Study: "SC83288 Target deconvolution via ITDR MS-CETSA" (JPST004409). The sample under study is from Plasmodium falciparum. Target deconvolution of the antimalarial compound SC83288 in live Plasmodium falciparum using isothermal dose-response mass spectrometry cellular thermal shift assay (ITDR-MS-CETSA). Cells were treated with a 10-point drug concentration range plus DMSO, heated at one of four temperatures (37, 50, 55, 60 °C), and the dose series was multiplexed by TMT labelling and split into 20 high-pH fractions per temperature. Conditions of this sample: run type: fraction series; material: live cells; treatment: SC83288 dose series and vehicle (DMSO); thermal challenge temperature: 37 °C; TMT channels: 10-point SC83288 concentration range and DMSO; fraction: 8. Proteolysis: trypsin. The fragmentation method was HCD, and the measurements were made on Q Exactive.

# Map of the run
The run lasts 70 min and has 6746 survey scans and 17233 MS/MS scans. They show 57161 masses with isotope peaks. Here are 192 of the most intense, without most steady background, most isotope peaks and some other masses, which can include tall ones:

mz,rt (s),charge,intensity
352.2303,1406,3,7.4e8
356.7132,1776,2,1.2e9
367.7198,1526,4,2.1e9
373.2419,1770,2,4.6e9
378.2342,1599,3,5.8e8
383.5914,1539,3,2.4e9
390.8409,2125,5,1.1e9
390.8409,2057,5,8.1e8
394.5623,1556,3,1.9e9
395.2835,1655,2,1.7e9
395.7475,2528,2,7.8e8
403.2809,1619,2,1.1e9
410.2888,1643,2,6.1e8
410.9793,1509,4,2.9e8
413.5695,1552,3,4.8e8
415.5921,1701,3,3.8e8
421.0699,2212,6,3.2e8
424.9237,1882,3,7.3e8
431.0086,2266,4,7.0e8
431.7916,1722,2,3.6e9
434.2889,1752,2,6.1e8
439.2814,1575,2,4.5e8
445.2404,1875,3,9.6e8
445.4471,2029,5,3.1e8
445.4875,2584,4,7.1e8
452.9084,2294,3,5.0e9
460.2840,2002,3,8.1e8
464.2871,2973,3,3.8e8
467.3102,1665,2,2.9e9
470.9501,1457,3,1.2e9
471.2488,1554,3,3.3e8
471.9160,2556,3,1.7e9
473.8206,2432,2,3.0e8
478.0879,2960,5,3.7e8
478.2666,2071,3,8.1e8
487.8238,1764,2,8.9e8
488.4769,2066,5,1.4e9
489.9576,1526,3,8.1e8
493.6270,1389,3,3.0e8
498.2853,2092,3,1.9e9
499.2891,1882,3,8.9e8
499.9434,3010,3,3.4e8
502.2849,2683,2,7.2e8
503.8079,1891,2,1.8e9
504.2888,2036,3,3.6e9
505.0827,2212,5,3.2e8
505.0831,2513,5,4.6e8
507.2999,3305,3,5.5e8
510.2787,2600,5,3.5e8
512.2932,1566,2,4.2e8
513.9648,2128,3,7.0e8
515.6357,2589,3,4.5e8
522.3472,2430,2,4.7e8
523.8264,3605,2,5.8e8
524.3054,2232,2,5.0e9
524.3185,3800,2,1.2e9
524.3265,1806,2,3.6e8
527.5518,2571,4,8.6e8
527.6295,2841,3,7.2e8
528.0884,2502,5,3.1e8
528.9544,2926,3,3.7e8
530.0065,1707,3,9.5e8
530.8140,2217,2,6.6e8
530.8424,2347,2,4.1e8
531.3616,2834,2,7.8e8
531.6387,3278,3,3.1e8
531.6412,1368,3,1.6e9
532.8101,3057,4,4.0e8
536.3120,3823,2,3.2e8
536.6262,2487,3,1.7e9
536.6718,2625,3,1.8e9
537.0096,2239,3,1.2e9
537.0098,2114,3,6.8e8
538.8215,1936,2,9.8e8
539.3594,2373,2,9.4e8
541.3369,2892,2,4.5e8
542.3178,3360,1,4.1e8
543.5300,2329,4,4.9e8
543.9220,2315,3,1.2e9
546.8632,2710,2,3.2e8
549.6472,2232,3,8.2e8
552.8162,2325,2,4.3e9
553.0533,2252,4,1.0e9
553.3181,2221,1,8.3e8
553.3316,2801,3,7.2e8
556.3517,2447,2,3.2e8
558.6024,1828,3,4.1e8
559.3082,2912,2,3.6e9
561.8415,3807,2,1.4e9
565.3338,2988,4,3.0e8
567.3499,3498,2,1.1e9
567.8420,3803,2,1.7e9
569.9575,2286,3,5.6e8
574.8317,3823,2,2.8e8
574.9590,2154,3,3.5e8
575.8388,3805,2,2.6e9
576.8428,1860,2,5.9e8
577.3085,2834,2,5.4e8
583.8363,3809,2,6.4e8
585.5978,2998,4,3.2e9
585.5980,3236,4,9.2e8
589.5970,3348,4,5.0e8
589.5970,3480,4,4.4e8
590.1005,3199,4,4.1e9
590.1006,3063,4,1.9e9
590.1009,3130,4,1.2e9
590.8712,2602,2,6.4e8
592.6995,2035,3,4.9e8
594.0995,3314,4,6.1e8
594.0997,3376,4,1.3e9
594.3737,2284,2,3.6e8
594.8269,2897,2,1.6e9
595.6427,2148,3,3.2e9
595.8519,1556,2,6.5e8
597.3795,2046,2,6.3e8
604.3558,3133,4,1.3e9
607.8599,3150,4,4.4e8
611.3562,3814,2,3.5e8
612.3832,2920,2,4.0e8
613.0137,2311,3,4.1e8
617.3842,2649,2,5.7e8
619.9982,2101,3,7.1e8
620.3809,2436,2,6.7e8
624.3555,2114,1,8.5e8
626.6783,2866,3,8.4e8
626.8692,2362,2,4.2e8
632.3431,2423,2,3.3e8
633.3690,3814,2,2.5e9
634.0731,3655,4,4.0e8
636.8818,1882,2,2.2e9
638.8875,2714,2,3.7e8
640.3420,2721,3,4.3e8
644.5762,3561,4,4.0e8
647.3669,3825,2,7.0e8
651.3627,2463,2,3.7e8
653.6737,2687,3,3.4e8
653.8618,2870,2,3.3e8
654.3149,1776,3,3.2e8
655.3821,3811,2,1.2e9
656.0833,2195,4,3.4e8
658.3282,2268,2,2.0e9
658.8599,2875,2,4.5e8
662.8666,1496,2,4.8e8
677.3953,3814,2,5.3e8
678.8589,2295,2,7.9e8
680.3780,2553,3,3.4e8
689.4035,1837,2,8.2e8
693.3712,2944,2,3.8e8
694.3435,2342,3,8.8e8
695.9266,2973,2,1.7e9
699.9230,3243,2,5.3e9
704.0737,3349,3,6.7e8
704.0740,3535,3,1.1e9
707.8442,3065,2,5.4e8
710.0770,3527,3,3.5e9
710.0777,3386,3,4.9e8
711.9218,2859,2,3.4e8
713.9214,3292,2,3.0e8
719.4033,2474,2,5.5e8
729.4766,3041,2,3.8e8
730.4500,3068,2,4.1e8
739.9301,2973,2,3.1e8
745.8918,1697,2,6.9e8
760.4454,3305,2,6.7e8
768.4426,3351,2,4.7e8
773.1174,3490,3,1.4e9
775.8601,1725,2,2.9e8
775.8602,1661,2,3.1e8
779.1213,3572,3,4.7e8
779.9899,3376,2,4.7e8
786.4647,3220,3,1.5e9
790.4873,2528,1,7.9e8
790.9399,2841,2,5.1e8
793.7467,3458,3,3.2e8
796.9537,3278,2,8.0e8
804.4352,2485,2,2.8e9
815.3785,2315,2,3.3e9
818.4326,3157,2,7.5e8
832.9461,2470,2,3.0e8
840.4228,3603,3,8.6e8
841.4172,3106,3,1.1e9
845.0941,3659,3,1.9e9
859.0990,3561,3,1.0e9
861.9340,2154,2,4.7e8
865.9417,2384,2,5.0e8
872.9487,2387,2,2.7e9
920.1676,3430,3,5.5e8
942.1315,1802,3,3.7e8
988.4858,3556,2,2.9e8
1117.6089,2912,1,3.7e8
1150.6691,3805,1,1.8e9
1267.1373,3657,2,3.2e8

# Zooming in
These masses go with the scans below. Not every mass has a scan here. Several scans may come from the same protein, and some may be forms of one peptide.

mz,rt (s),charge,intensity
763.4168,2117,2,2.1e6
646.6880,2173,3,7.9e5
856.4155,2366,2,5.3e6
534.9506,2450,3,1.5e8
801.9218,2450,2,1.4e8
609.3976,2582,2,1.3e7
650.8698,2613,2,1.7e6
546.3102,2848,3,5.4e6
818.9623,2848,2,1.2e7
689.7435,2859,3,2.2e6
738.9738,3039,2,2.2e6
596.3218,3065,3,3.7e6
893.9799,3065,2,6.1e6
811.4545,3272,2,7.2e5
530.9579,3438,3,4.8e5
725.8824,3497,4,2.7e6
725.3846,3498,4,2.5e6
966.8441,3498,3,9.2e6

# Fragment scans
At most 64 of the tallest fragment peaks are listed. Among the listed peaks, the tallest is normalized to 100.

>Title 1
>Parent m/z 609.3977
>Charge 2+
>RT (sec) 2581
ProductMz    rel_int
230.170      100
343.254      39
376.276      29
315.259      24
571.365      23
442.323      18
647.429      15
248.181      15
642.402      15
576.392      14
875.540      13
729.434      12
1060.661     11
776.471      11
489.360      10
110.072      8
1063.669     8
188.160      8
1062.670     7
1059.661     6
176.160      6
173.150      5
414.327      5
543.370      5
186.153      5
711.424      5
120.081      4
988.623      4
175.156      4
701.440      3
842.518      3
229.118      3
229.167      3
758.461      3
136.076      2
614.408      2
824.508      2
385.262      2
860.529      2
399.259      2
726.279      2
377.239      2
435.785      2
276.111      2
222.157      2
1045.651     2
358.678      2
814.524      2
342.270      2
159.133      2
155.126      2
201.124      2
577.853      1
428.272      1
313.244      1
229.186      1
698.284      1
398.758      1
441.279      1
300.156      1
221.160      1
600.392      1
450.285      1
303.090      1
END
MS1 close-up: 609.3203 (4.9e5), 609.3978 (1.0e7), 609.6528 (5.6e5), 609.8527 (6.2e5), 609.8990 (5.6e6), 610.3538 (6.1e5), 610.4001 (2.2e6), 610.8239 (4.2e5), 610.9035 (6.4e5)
Annotated peaks:
y(1)+ +K[TMT6plex]: 376.276
y(2)+ +L: 489.360
y(3)+ +S: 576.392
y(4)+ +A: 647.429
y(5)+ +E: 776.471
y(6)+ +V: 875.540
b(1)+ +[TMT6plex]-L: 343.254
b(2)+ +V: 442.323
b(3)+ +E: 571.365
b(4)+ +A: 642.402
b(5)+ +S: 729.434
b(6)+ +L: 842.518
y(5)-H2O+: 758.461
b(5)-H2O+: 711.424
b(6)-H2O+: 824.508
a(1)+: 315.259
a(2)+: 414.327
a(3)+: 543.370
a(4)+: 614.408
a(5)+: 701.440
a(6)+: 814.524
prec-H2O++: 600.392
internal SL: 201.124
internal VE: 229.118
internal VEA: 300.156
tag ion: 230.170
Peptide: [TMT6plex]-LVEASLK[TMT6plex] - 99%
From: ATPase (PF3D7_0626700, C6KTA3)

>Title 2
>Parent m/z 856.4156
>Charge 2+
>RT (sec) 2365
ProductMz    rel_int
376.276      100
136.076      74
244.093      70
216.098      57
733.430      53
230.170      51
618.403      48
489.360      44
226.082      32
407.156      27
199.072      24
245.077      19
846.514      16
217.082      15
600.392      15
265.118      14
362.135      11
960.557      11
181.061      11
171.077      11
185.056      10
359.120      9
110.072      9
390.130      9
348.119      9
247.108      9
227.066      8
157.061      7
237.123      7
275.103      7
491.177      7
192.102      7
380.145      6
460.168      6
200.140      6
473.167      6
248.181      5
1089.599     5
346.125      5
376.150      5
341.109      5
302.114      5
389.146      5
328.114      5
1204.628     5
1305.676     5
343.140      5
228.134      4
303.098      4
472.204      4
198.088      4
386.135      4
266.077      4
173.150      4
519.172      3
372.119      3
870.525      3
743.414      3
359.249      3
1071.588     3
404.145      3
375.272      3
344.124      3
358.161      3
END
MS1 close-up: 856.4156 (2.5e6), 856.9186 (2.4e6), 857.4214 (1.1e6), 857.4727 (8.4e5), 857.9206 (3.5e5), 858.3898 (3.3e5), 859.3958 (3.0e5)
Annotated peaks:
y(1)+ +K[TMT6plex]: 376.276
y(2)+ +I: 489.360
y(3)+ +E: 618.403
y(4)+ +D: 733.430
y(5)+ +I: 846.514
y(6)+ +N: 960.557
y(7)+ +E: 1089.599
y(8)+ +D: 1204.628
y(9)+ +T: 1305.676
b(2)+ +NE: 244.093
b(3)+ +Y: 407.156
y(1)-NH3+: 359.249
y(3)-H2O+: 600.392
y(7)-H2O+: 1071.588
b(2)-H2O+: 226.082
b(2)-NH3+: 227.066
b(3)-H2O+: 389.146
b(3)-NH3+: 390.130
b(4)-NH3+: 491.177
a(2)+: 216.098
internal TD-H2O: 199.072
internal NI-CO: 200.140
internal TD: 217.082
internal NI: 228.134
internal YT-CO: 237.123
internal DE: 245.077
internal YT-H2O: 247.108
internal YT: 265.118
internal TDE-H2O: 328.114
internal DEN-H2O: 341.109
internal TDE: 346.125
internal IDE: 358.161
internal DEN: 359.120
internal YTD-H2O: 362.135
internal YTD: 380.145
internal TDEN: 460.168
internal DENI: 472.204
Imm-Y: 136.076
tag ion: 230.170
Peptide: NEYTDENIDEIK[TMT6plex] - 99%
From: Inosine-5'-monophosphate dehydrogenase (O96387)

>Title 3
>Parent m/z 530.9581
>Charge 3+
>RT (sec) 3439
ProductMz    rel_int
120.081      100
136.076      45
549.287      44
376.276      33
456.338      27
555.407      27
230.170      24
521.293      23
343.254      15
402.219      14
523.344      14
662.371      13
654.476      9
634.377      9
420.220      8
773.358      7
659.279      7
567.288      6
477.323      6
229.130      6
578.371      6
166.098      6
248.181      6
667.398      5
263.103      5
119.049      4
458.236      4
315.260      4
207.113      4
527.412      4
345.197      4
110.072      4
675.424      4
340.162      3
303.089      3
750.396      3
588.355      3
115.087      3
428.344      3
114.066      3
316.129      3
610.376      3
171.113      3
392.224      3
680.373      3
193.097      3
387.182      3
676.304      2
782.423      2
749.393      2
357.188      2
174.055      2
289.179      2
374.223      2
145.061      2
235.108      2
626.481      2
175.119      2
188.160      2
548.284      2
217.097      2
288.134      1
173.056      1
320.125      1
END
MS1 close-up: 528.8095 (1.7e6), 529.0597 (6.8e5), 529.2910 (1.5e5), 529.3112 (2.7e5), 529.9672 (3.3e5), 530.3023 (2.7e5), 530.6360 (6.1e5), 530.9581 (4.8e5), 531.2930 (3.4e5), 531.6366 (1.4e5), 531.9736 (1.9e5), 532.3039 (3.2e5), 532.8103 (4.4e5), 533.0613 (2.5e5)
Annotated peaks:
y(1)+ +K[TMT6plex]: 376.276
y(2)+ +F: 523.344
y(3)+ +S: 610.376
y(4)+ +G: 667.398
y(5)+ +D: 782.423
b(1)+ +[TMT6plex]-D: 345.197
b(2)+ +G: 402.219
b(3)+ +F: 549.287
b(4)+ +I: 662.371
a(2)+: 374.223
a(3)+: 521.293
a(4)+: 634.377
internal GS: 145.061
internal DG: 173.056
internal SF-CO: 207.113
internal SF-H2O: 217.097
internal SF: 235.108
internal FD: 263.103
internal FDG: 320.125
Imm-F: 120.081
tag ion: 230.170
Peptide: [TMT6plex]-DGFIFDGSFK[TMT6plex] - 99%
From: MORN repeat protein, putative (PF3D7_1461400, Q8IKL8)

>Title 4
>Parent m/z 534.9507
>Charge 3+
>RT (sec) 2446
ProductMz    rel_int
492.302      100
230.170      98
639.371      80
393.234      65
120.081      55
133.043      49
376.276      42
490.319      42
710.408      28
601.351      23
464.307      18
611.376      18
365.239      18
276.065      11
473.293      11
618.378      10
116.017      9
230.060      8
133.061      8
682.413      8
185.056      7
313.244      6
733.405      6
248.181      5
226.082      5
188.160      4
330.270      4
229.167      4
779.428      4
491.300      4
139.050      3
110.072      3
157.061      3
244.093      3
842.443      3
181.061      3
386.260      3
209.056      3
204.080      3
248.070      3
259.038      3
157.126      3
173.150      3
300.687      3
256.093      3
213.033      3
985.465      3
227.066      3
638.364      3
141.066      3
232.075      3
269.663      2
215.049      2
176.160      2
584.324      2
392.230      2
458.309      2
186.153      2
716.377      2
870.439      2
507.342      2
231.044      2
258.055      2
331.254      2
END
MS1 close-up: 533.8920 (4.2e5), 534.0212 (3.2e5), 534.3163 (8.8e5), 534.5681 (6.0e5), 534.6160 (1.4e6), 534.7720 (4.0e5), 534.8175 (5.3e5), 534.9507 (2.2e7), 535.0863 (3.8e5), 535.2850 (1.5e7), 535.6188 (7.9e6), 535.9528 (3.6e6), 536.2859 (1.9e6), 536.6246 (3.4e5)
Annotated peaks:
y(1)+ +K[TMT6plex]: 376.276
y(2)+ +N: 490.319
y(3)+ +Q: 618.378
y(4)+ +D: 733.405
b(1)+ +[TMT6plex]-Y: 393.234
b(2)+ +V: 492.302
b(3)+ +F: 639.371
b(4)+ +A: 710.408
b(5)+ +C[Carbamidomethyl]: 870.439
b(6)+ +D: 985.465
y(2)-NH3+: 473.293
y(3)-NH3+: 601.351
y(4)-NH3+: 716.377
a(1)+: 365.239
a(2)+: 464.307
a(3)+: 611.376
a(4)+: 682.413
a(5)+: 842.443
internal AC[Carbamidomethyl]-CO: 204.080
internal AC[Carbamidomethyl]: 232.075
internal DQ: 244.093
internal C[Carbamidomethyl]D-CO: 248.070
internal C[Carbamidomethyl]D: 276.065
Imm-F: 120.081
Imm-C(cam): 133.043
tag ion: 230.170
Peptide: [TMT6plex]-YVFAC[Carbamidomethyl]DQNK[TMT6plex] - 99%
From: Elongation factor 1-gamma, putative (PF3D7_1338300, A0A5K1K967)

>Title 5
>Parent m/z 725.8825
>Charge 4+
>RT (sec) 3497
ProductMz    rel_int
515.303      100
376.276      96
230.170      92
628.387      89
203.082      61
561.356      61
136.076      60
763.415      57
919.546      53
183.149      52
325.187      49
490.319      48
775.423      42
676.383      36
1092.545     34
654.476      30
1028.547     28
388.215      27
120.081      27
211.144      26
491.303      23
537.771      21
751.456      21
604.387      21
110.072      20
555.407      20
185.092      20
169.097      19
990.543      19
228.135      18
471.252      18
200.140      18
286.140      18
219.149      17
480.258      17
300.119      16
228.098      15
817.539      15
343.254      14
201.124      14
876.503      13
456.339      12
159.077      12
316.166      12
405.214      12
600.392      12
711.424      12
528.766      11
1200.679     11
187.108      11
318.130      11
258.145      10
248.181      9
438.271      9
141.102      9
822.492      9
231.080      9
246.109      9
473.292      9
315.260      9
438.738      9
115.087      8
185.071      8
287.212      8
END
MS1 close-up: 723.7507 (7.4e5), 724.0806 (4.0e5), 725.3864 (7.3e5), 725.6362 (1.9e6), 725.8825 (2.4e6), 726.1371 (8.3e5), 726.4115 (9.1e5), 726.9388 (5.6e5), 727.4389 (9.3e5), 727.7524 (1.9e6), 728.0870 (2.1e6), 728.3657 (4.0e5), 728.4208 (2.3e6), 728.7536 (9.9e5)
Annotated peaks:
y(1)+ +K[TMT6plex]: 376.276
y(2)+ +N: 490.319
y(3)+ +A: 561.356
y(4)+ +D: 676.383
y(5)+ +S: 763.415
y(6)+ +L: 876.503
y(7)+ +N: 990.543
y(9)+ +PI: 1200.679
b(1)+ +[TMT6plex]-I: 343.254
b(3)+ +GD: 515.303
b(4)+ +I: 628.387
b(5)+ +M[Oxidation]: 775.423
b(8)+ +TTD: 1092.545
y(2)-NH3+: 473.292
b(5)-CH4SO+: 711.424
b(8)-CH4SO+: 1028.547
a(1)+: 315.260
a(4)+: 600.392
internal TG: 159.077
internal PI-CO: 183.149
internal IN-CO: 200.140
internal VT: 201.124
internal PI: 211.144
internal TGS-H2O: 228.098
internal IN: 228.135
internal TGS: 246.109
internal VTG: 258.145
internal GDI: 286.140
internal TTD-H2O: 300.119
internal TTD: 318.130
internal PIN: 325.187
internal PINL: 438.271
Imm-Y: 136.076
tag ion: 230.170
Peptide: [TMT6plex]-IGDIM[Oxidation]TTDVVTGSYPINLSDANK[TMT6plex] at M+2 - 80% / [TMT6plex]-IGDIM[Oxidation]TTDVVTGSYPIN[Deamidated]LSDANK[TMT6plex] at M+1 - 10%
The 1 Da shift has two readings: isotope or deamidation.
From: Inosine-5'-monophosphate dehydrogenase (O96387)

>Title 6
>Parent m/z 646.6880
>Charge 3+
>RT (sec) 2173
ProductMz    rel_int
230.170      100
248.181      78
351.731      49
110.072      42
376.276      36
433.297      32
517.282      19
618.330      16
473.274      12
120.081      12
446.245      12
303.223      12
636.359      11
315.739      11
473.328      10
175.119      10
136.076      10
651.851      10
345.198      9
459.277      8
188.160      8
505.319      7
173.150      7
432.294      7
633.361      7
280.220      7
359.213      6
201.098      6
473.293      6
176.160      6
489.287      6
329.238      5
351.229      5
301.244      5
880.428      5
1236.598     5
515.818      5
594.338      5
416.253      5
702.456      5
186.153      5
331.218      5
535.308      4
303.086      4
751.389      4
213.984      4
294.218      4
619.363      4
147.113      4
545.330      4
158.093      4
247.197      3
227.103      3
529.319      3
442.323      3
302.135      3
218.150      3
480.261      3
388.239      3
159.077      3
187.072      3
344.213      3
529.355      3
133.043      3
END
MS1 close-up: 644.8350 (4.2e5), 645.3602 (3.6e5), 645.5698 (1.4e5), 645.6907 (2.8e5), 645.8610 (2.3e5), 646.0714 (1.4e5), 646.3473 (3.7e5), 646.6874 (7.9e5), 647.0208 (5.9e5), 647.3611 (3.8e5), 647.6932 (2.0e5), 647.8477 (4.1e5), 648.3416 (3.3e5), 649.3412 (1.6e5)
Annotated peaks:
y(1)+ +K[TMT6plex]: 376.276
y(2)+ +E: 505.319
y(3)+ +M: 636.359
y(4)+ +D: 751.389
y(5)+ +E: 880.428
y(8)+ +ENI: 1236.598
b(1)++ +[TMT6plex]-K[TMT6plex]: 294.218
b(2)+ +N[Deamidated]: 702.456
b(2)++: 351.731
b(3)++ +E: 416.253
b(4)++ +N: 473.274
b(6)++ +IE: 594.338
b(7)++ +D: 651.851
tag ion: 230.170
Peptide: [TMT6plex]-K[TMT6plex]N[Deamidated]ENIEDMEK[TMT6plex] - 99%
From: RNA-binding protein, putative (PF3D7_1110400, Q8IIQ7)

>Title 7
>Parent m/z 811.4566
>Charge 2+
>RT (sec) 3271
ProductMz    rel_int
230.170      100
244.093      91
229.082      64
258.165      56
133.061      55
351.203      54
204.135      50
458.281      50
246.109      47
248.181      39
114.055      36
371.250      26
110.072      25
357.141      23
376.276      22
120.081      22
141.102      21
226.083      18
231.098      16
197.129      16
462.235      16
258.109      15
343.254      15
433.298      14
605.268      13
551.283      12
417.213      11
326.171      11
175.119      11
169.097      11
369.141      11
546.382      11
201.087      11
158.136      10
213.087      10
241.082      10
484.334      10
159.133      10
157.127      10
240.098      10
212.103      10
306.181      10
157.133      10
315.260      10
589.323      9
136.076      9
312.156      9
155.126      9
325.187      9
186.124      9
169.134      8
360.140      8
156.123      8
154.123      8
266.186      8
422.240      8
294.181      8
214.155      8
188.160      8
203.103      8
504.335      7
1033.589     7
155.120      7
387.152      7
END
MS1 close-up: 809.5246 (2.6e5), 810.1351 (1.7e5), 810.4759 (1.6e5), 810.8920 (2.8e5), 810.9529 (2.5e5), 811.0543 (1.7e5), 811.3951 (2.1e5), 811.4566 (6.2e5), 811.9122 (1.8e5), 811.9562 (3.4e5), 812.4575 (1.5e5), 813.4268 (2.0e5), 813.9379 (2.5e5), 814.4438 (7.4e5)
Annotated peaks:
y(1)+ +K[TMT6plex]: 376.276
y(2)+ +G: 433.298
y(3)+ +L: 546.382
y(7)+: 1033.589
b(1)+ +[TMT6plex]-L: 343.254
b(2)+ +N[Deamidated]: 458.281
b(3)+ +M: 589.323
a(1)+: 315.260
Imm-F: 120.081
tag ion: 230.170
Peptide: [TMT6plex]-LN[Deamidated]MPNFELGK[TMT6plex] - 35% / anything else - 65%
From: Elongation factor 1-gamma, putative (PF3D7_1338300, A0A5K1K967), if the peptide is right

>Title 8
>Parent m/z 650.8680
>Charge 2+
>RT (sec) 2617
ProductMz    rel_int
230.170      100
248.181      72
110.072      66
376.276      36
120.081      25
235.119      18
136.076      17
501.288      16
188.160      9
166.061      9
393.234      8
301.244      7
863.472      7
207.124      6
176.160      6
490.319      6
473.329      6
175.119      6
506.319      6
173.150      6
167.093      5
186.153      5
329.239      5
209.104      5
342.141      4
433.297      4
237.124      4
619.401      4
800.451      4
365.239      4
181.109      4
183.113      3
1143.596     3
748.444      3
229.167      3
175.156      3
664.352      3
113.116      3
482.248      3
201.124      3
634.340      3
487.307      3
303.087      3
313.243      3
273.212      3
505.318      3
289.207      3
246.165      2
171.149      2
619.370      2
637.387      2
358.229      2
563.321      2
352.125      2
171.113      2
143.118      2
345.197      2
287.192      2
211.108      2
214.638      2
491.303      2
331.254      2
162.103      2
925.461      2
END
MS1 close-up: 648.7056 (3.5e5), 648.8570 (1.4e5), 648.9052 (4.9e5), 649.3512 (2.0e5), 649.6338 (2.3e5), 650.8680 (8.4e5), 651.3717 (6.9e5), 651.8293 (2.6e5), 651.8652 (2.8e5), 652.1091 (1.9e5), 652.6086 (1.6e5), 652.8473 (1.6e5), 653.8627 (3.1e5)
Annotated peaks:
y(1)+ +K[TMT6plex]: 376.276
y(2)+ +N: 490.319
y(3)+ +F: 637.387
y(4)+ +Y: 800.451
b(1)+ +[TMT6plex]-V: 329.239
b(3)+ +GD: 501.288
b(4)+ +Y: 664.352
b(6)+ +FN: 925.461
a(1)+: 301.244
Imm-F: 120.081
Imm-Y: 136.076
tag ion: 230.170
Peptide: [TMT6plex]-VGDYFNK[TMT6plex] - 95%
From: Dihydrolipoamide acetyltransferase component of pyruvate dehydrogenase complex (PF3D7_0303700, O97227)

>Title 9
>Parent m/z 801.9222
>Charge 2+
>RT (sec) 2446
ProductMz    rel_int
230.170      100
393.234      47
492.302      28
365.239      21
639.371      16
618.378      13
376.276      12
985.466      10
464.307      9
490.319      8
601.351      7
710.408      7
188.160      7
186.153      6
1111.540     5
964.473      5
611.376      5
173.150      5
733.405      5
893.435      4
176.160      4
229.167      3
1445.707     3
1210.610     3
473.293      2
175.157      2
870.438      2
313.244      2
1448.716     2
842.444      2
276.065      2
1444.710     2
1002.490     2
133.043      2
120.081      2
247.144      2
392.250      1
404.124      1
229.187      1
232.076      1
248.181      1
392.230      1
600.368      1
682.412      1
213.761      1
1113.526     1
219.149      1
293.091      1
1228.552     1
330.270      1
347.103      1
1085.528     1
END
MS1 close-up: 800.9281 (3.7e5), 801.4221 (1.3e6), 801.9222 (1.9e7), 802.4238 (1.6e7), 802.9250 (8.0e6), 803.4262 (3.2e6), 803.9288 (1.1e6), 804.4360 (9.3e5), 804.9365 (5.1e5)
The same neutral mass as scan 4, at another charge and at about the same time. Shared peaks include scan 4's b(3)+, b(4)+, b(5)+, b(6)+, y(1)+, y(2)+, y(3)+ and y(4)+.
Annotated peaks:
y(1)+ +K[TMT6plex]: 376.276
y(2)+ +N: 490.319
y(3)+ +Q: 618.378
y(4)+ +D: 733.405
y(5)+ +C[Carbamidomethyl]: 893.435
y(6)+ +A: 964.473
y(7)+ +F: 1111.540
y(8)+ +V: 1210.610
b(1)+ +[TMT6plex]-Y: 393.234
b(2)+ +V: 492.302
b(3)+ +F: 639.371
b(4)+ +A: 710.408
b(5)+ +C[Carbamidomethyl]: 870.438
b(6)+ +D: 985.466
b(7)+ +Q: 1113.526
y(2)-NH3+: 473.293
y(3)-H2O+: 600.368
y(3)-NH3+: 601.351
a(1)+: 365.239
a(2)+: 464.307
a(3)+: 611.376
a(4)+: 682.412
a(5)+: 842.444
a(7)+: 1085.528
internal VF-CO: 219.149
internal AC[Carbamidomethyl]: 232.076
internal VF: 247.144
internal C[Carbamidomethyl]D: 276.065
internal AC[Carbamidomethyl]D: 347.103
internal C[Carbamidomethyl]DQ: 404.124
Imm-F: 120.081
Imm-C(cam): 133.043
tag ion: 230.170
Peptide: [TMT6plex]-YVFAC[Carbamidomethyl]DQNK[TMT6plex] - 99%
From: Elongation factor 1-gamma, putative (PF3D7_1338300, A0A5K1K967)

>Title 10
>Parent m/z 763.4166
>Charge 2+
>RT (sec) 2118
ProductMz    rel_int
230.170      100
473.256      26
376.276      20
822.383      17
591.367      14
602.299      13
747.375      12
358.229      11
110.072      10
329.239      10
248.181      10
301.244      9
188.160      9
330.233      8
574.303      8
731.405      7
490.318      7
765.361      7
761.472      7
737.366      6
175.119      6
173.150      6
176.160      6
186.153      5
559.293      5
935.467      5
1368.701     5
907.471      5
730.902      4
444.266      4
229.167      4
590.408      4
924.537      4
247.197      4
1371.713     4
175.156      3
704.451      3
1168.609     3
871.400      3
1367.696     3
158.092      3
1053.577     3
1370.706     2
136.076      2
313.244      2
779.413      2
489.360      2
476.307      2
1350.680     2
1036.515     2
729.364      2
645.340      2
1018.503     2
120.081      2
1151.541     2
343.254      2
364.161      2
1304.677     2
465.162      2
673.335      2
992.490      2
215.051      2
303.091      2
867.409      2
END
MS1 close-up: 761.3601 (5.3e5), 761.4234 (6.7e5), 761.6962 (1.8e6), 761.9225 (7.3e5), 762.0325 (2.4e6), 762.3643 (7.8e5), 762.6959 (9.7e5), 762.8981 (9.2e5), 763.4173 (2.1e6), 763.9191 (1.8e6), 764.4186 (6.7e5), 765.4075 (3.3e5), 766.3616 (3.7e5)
Annotated peaks:
y(1)+ +K[TMT6plex]: 376.276
y(2)+ +N: 490.318
y(3)+ +T: 591.367
y(4)+ +I: 704.451
y(5)+ +G: 761.472
y(6)+ +Y: 924.537
y(7)+ +E: 1053.577
y(8)+ +D: 1168.609
b(1)+ +[TMT6plex]-Q: 358.229
b(2)+ +D: 473.256
b(3)+ +E: 602.299
b(4)+ +Y: 765.361
b(5)+ +G: 822.383
b(6)+ +I: 935.467
b(7)+ +T: 1036.515
b(7)-H2O+: 1018.503
a(1)+: 330.233
a(3)+: 574.303
a(4)+: 737.366
a(6)+: 907.471
internal DEYG: 465.162
Imm-Y: 136.076
tag ion: 230.170
Peptide: [TMT6plex]-QDEYGITNK[TMT6plex] - 99%
From: Splicing factor 3B subunit 3, putative (PF3D7_1234800, Q8I574)

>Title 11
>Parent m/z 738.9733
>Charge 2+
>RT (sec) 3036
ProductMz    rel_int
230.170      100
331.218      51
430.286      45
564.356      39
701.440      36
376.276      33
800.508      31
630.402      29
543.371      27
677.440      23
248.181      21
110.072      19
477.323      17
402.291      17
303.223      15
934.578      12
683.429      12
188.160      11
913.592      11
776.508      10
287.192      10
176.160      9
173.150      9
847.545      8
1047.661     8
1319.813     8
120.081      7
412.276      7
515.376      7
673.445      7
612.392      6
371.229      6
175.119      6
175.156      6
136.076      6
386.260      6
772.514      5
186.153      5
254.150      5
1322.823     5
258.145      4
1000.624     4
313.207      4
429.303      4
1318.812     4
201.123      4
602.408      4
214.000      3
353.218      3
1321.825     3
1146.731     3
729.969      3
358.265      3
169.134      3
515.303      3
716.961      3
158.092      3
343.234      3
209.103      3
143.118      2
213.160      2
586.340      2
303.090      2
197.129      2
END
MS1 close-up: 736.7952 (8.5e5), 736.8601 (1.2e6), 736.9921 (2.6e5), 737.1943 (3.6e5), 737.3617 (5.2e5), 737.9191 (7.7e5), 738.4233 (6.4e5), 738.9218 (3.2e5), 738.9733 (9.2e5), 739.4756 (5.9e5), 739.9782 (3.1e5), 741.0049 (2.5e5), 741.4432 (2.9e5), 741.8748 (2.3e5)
Annotated peaks:
y(1)+ +K[TMT6plex]: 376.276
y(2)+ +T: 477.323
y(3)+ +S: 564.356
y(4)+ +I: 677.440
y(5)+ +V: 776.508
y(6)+ +A: 847.545
y(7)+ +S: 934.578
y(8)+ +L: 1047.661
y(9)+ +V: 1146.731
b(1)+ +[TMT6plex]-T: 331.218
b(2)+ +V: 430.286
b(3)+ +L: 543.371
b(4)+ +S: 630.402
b(5)+ +A: 701.440
b(6)+ +V: 800.508
b(7)+ +I: 913.592
b(8)+ +S: 1000.624
y(1)-H2O+: 358.265
b(2)-H2O+: 412.276
b(4)-H2O+: 612.392
b(5)-H2O+: 683.429
a(1)+: 303.223
a(2)+: 402.291
a(3)+: 515.376
a(4)+: 602.408
a(5)+: 673.445
a(6)+: 772.514
prec-H2O++: 729.969
internal LS: 201.123
internal VL: 213.160
internal SAV: 258.145
internal VLSA: 371.229
tag ion: 230.170
Peptide: [TMT6plex]-TVLSAVISTK[TMT6plex] - 99%
From: Coatomer subunit delta (delta-COP, Q8MV47)

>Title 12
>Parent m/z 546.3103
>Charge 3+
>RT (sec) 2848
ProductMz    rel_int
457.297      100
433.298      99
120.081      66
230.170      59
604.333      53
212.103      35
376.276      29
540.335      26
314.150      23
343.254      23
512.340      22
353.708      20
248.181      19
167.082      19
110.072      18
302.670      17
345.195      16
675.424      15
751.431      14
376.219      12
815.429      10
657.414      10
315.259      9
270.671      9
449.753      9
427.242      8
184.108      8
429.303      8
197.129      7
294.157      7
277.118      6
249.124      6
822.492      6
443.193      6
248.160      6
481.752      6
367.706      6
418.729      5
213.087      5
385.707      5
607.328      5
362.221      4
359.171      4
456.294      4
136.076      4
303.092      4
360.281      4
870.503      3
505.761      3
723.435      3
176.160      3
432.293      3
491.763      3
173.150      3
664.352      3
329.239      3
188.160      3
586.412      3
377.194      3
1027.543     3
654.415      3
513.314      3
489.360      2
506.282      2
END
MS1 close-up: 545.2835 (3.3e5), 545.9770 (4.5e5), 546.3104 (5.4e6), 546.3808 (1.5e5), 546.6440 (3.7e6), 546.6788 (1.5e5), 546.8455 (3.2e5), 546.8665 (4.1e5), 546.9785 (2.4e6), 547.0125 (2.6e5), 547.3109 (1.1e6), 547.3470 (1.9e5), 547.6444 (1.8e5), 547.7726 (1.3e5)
Annotated peaks:
y(1)+ +K[TMT6plex]: 376.276
y(2)+ +G: 433.298
y(4)+ +EL: 675.424
y(5)+ +F: 822.492
b(1)+ +[TMT6plex]-L: 343.254
b(2)+ +N: 457.297
b(3)+ +M[Oxidation]: 604.333
b(5)+ +PN: 815.429
y(4)-H2O+: 657.414
b(3)-CH4SO+: 540.335
b(5)-CH4SO+: 751.431
b(7)-CH4SO+: 1027.543
a(1)+: 315.259
a(2)+: 429.303
internal PN-CO: 184.108
internal PN: 212.103
internal FE-CO: 249.124
internal FE: 277.118
internal PNF: 359.171
Imm-F: 120.081
tag ion: 230.170
Peptide: [TMT6plex]-LNM[Oxidation]PNFELGK[TMT6plex] - 99%
From: Elongation factor 1-gamma, putative (PF3D7_1338300, A0A5K1K967)

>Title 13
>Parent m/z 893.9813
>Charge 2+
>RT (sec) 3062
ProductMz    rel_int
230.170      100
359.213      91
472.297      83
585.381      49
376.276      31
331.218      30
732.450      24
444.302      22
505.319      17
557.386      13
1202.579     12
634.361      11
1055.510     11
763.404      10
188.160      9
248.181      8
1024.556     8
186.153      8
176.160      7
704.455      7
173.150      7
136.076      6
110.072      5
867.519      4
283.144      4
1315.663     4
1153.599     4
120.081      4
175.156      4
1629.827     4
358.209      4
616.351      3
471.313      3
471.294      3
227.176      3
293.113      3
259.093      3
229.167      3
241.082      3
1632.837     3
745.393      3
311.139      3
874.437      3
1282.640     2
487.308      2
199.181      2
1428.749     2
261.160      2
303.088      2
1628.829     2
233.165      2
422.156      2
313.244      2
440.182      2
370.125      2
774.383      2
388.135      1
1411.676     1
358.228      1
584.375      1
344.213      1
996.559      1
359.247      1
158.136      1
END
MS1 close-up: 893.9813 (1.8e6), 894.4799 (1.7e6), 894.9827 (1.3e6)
Annotated peaks:
y(1)+ +K[TMT6plex]: 376.276
y(2)+ +E: 505.319
y(3)+ +E: 634.361
y(4)+ +E: 763.404
y(6)+ +YE: 1055.510
y(7)+ +F: 1202.579
y(8)+ +I: 1315.663
y(9)+ +L: 1428.749
b(1)+ +[TMT6plex]-E: 359.213
b(2)+ +L: 472.297
b(3)+ +I: 585.381
b(4)+ +F: 732.450
b(6)+ +YE: 1024.556
b(7)+ +E: 1153.599
b(8)+ +E: 1282.640
b(9)+ +E: 1411.676
y(1)-NH3+: 359.247
y(2)-H2O+: 487.308
y(3)-H2O+: 616.351
y(4)-H2O+: 745.393
y(5)-H2O+: 874.437
a(1)+: 331.218
a(2)+: 444.302
a(3)+: 557.386
a(4)+: 704.455
a(6)+: 996.559
internal LI-CO: 199.181
internal LI: 227.176
internal IF-CO: 233.165
internal EE-H2O: 241.082
internal EE: 259.093
internal IF: 261.160
internal FY-CO: 283.144
internal YE: 293.113
internal FY: 311.139
internal EEE-H2O: 370.125
internal EEE: 388.135
internal YEE: 422.156
internal FYE: 440.182
Imm-F: 120.081
Imm-Y: 136.076
tag ion: 230.170
Peptide: [TMT6plex]-ELIFYEEEEK[TMT6plex] - 99%
From: Tubulin-specific chaperone A (PF3D7_0109400, Q8I250)

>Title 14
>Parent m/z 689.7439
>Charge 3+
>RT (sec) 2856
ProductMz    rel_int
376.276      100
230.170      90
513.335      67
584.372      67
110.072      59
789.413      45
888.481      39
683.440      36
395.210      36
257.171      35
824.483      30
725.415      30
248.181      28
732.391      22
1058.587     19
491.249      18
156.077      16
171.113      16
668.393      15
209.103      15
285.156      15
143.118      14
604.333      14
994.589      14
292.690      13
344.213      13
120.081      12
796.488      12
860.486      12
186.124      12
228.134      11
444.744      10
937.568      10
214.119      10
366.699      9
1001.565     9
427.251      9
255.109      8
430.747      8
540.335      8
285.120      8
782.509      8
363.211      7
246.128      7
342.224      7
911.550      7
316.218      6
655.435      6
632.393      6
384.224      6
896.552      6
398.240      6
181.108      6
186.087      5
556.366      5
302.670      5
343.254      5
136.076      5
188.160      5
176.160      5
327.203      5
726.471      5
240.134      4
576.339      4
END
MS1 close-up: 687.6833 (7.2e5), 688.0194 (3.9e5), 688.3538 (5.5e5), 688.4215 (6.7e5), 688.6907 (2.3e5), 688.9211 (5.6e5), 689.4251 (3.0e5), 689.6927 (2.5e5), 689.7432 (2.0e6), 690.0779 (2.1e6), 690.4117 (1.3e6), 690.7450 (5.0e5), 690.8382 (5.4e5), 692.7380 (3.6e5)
Annotated peaks:
y(1)+ +K[TMT6plex]: 376.276
y(2)+ +H: 513.335
y(2)++: 257.171
y(3)+ +A: 584.372
y(3)++: 292.690
y(4)+ +V: 683.440
y(4)++: 342.224
y(5)+ +V: 782.509
y(6)+ +N: 896.552
b(1)+ +[TMT6plex]-N: 344.213
b(2)+ +M[Oxidation]: 491.249
b(3)+ +L: 604.333
b(4)+ +Q: 732.391
b(5)+ +G: 789.413
b(6)+ +V: 888.481
b(7)+ +I: 1001.565
b(8)+ +G: 1058.587
b(2)-CH4SO+: 427.251
b(3)-CH4SO+: 540.335
b(4)-CH4SO+: 668.393
b(5)-CH4SO+: 725.415
b(6)-CH4SO+: 824.483
b(7)-CH4SO+: 937.568
b(8)-CH4SO+: 994.589
a(1)+: 316.218
a(3)+: 576.339
a(6)+: 860.486
internal IG-CO: 143.118
internal IG: 171.113
internal AH-CO: 181.108
internal QG: 186.087
internal NV-CO: 186.124
internal AH: 209.103
internal NV: 214.119
internal LN: 228.134
internal QGV: 285.156
internal LNV: 327.203
internal GLNV: 384.224
internal LQGV: 398.240
Imm-H: 110.072
tag ion: 230.170
Peptide: [TMT6plex]-NM[Oxidation]LQGVIGLNVVAHK[TMT6plex] - 99%
From: 26S proteasome regulatory subunit RPN9, putative (PF3D7_1030500, Q8IJA0)

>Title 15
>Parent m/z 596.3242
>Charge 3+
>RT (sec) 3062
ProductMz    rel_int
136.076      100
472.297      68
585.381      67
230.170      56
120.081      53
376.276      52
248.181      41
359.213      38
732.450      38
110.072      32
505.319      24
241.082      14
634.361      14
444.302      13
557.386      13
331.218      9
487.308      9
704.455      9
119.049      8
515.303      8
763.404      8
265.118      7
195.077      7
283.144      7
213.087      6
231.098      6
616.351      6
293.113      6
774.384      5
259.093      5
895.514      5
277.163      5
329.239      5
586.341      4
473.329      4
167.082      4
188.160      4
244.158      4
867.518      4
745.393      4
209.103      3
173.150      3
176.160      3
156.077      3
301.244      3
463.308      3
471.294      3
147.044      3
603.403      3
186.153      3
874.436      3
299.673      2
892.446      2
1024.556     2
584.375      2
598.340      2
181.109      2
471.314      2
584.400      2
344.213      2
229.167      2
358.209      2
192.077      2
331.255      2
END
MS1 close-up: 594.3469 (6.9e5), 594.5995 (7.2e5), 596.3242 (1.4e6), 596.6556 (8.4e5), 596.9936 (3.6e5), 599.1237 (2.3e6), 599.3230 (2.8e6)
The same neutral mass as scan 13, in a different charge state and at about the same time. The peaks in common include scan 13's b(2)+, b(3)+, b(4)+, b(6)+, y(1)+, y(2)+, y(3)+ and y(4)+.
Annotated peaks:
y(1)+ +K[TMT6plex]: 376.276
y(2)+ +E: 505.319
y(3)+ +E: 634.361
y(4)+ +E: 763.404
y(5)+ +E: 892.446
b(1)+ +[TMT6plex]-E: 359.213
b(2)+ +L: 472.297
b(3)+ +I: 585.381
b(4)+ +F: 732.450
b(5)+ +Y: 895.514
b(6)+ +E: 1024.556
y(2)-H2O+: 487.308
y(2)-H2O++: 244.158
y(3)-H2O+: 616.351
y(4)-H2O+: 745.393
y(5)-H2O+: 874.436
a(1)+: 331.218
a(2)+: 444.302
a(3)+: 557.386
a(4)+: 704.455
a(5)+: 867.518
internal EE-CO: 231.098
internal EE-H2O: 241.082
internal EE: 259.093
internal YE-CO: 265.118
internal YE: 293.113
Imm-F: 120.081
Imm-Y: 136.076
tag ion: 230.170
Peptide: [TMT6plex]-ELIFYEEEEK[TMT6plex] - 99%
From: Tubulin-specific chaperone A (PF3D7_0109400, Q8I250)

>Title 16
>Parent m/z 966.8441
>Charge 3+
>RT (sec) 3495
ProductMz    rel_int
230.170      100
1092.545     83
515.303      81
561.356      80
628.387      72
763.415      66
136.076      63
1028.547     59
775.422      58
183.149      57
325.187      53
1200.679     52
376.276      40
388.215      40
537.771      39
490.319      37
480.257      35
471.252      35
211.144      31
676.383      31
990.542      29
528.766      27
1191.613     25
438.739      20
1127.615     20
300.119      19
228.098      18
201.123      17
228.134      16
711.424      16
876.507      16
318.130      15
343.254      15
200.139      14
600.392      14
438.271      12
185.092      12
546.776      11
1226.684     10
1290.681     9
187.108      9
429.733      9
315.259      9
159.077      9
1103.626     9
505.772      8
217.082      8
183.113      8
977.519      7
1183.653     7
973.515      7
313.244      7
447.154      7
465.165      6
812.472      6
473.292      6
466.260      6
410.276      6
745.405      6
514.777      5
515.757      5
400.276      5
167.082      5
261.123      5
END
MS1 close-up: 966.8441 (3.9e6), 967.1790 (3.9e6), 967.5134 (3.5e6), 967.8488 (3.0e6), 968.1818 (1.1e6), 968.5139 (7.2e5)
Annotated peaks:
y(1)+ +K[TMT6plex]: 376.276
y(2)+ +N: 490.319
y(3)+ +A: 561.356
y(4)+ +D: 676.383
y(5)+ +S: 763.415
y(6)+ +L: 876.507
y(7)+ +N: 990.542
y(8)+ +I: 1103.626
y(9)+ +P: 1200.679
b(1)+ +[TMT6plex]-I: 343.254
b(2)+ +G: 400.276
b(3)+ +D: 515.303
b(4)+ +I: 628.387
b(5)+ +M[Oxidation]: 775.422
b(7)+ +TT: 977.519
b(8)+ +D: 1092.545
b(9)+ +V: 1191.613
b(10)+ +V: 1290.681
y(2)-NH3+: 473.292
y(5)-H2O+: 745.405
y(7)-NH3+: 973.515
y(9)-NH3+: 1183.653
b(5)-CH4SO+: 711.424
b(6)-CH4SO+: 812.472
b(8)-CH4SO+: 1028.547
b(9)-CH4SO+: 1127.615
b(10)-CH4SO+: 1226.684
a(1)+: 315.259
a(4)+: 600.392
internal TG: 159.077
internal VT-H2O: 183.113
internal PI-CO: 183.149
internal IN-CO: 200.139
internal VT: 201.123
internal PI: 211.144
internal TD: 217.082
internal IN: 228.134
internal YP: 261.123
internal TTD-H2O: 300.119
internal TTD: 318.130
internal PIN: 325.187
internal PINL: 438.271
internal M[Oxidation]TTD: 465.165
Imm-Y: 136.076
tag ion: 230.170
Peptide: [TMT6plex]-IGDIM[Oxidation]TTDVVTGSYPINLSDANK[TMT6plex] - 99%
From: Inosine-5'-monophosphate dehydrogenase (O96387)

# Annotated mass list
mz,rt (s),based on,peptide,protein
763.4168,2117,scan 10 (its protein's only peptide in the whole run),[TMT6plex]-QDEYGITNK[TMT6plex],"Splicing factor 3B subunit 3, putative (Q8I574) (rests on one peptide)"
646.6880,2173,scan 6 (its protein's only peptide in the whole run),[TMT6plex]-K[TMT6plex]N[Deamidated]ENIEDMEK[TMT6plex],"RNA-binding protein, putative (Q8IIQ7) (rests on one peptide)"
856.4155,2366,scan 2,NEYTDENIDEIK[TMT6plex],Inosine-5'-monophosphate dehydrogenase (O96387)
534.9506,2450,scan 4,[TMT6plex]-YVFAC[Carbamidomethyl]DQNK[TMT6plex],"Elongation factor 1-gamma, putative (A0A5K1K967)"
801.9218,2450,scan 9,[TMT6plex]-YVFAC[Carbamidomethyl]DQNK[TMT6plex],"Elongation factor 1-gamma, putative (A0A5K1K967)"
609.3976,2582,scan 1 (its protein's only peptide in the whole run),[TMT6plex]-LVEASLK[TMT6plex],ATPase (C6KTA3) (rests on one peptide)
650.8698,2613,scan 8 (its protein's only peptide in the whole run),[TMT6plex]-VGDYFNK[TMT6plex],Dihydrolipoamide acetyltransferase component of pyruvate dehydrogenase complex (O97227) (rests on one peptide)
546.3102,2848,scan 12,[TMT6plex]-LNM[Oxidation]PNFELGK[TMT6plex],"Elongation factor 1-gamma, putative (A0A5K1K967)"
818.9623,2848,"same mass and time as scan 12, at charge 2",[TMT6plex]-LNM[Oxidation]PNFELGK[TMT6plex],"Elongation factor 1-gamma, putative (A0A5K1K967)"
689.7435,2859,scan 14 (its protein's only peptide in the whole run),[TMT6plex]-NM[Oxidation]LQGVIGLNVVAHK[TMT6plex],"26S proteasome regulatory subunit RPN9, putative (Q8IJA0) (rests on one peptide)"
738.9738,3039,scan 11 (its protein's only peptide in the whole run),[TMT6plex]-TVLSAVISTK[TMT6plex],delta-COP (rests on one peptide)
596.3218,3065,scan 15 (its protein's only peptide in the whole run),[TMT6plex]-ELIFYEEEEK[TMT6plex],Tubulin-specific chaperone A (Q8I250) (rests on one peptide)
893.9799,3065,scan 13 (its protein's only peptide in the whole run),[TMT6plex]-ELIFYEEEEK[TMT6plex],Tubulin-specific chaperone A (Q8I250) (rests on one peptide)
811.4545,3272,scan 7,[TMT6plex]-LN[Deamidated]MPNFELGK[TMT6plex] (only a guess),"Elongation factor 1-gamma, putative (A0A5K1K967), if the peptide is right"
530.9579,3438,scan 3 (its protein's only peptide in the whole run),[TMT6plex]-DGFIFDGSFK[TMT6plex],"MORN repeat protein, putative (Q8IKL8) (rests on one peptide)"
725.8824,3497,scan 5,[TMT6plex]-IGDIM[Oxidation]TTDVVTGSYPINLSDANK[TMT6plex] at M+2 (uncertain),Inosine-5'-monophosphate dehydrogenase (O96387)
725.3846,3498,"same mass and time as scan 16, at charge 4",[TMT6plex]-IGDIM[Oxidation]TTDVVTGSYPINLSDANK[TMT6plex],Inosine-5'-monophosphate dehydrogenase (O96387)
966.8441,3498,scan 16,[TMT6plex]-IGDIM[Oxidation]TTDVVTGSYPINLSDANK[TMT6plex],Inosine-5'-monophosphate dehydrogenase (O96387)

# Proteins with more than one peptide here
- Scans 2, 5 and 16: 2 peptides of Inosine-5'-monophosphate dehydrogenase (O96387). These scans cover residues 160-182 and 421-432 of its 510 residues.
- Scans 4, 9 and 12: 2 peptides of Elongation factor 1-gamma, putative (PF3D7_1338300, A0A5K1K967). These scans cover residues 28-37 and 192-200 of its 411 residues. Scan 7 may belong here too.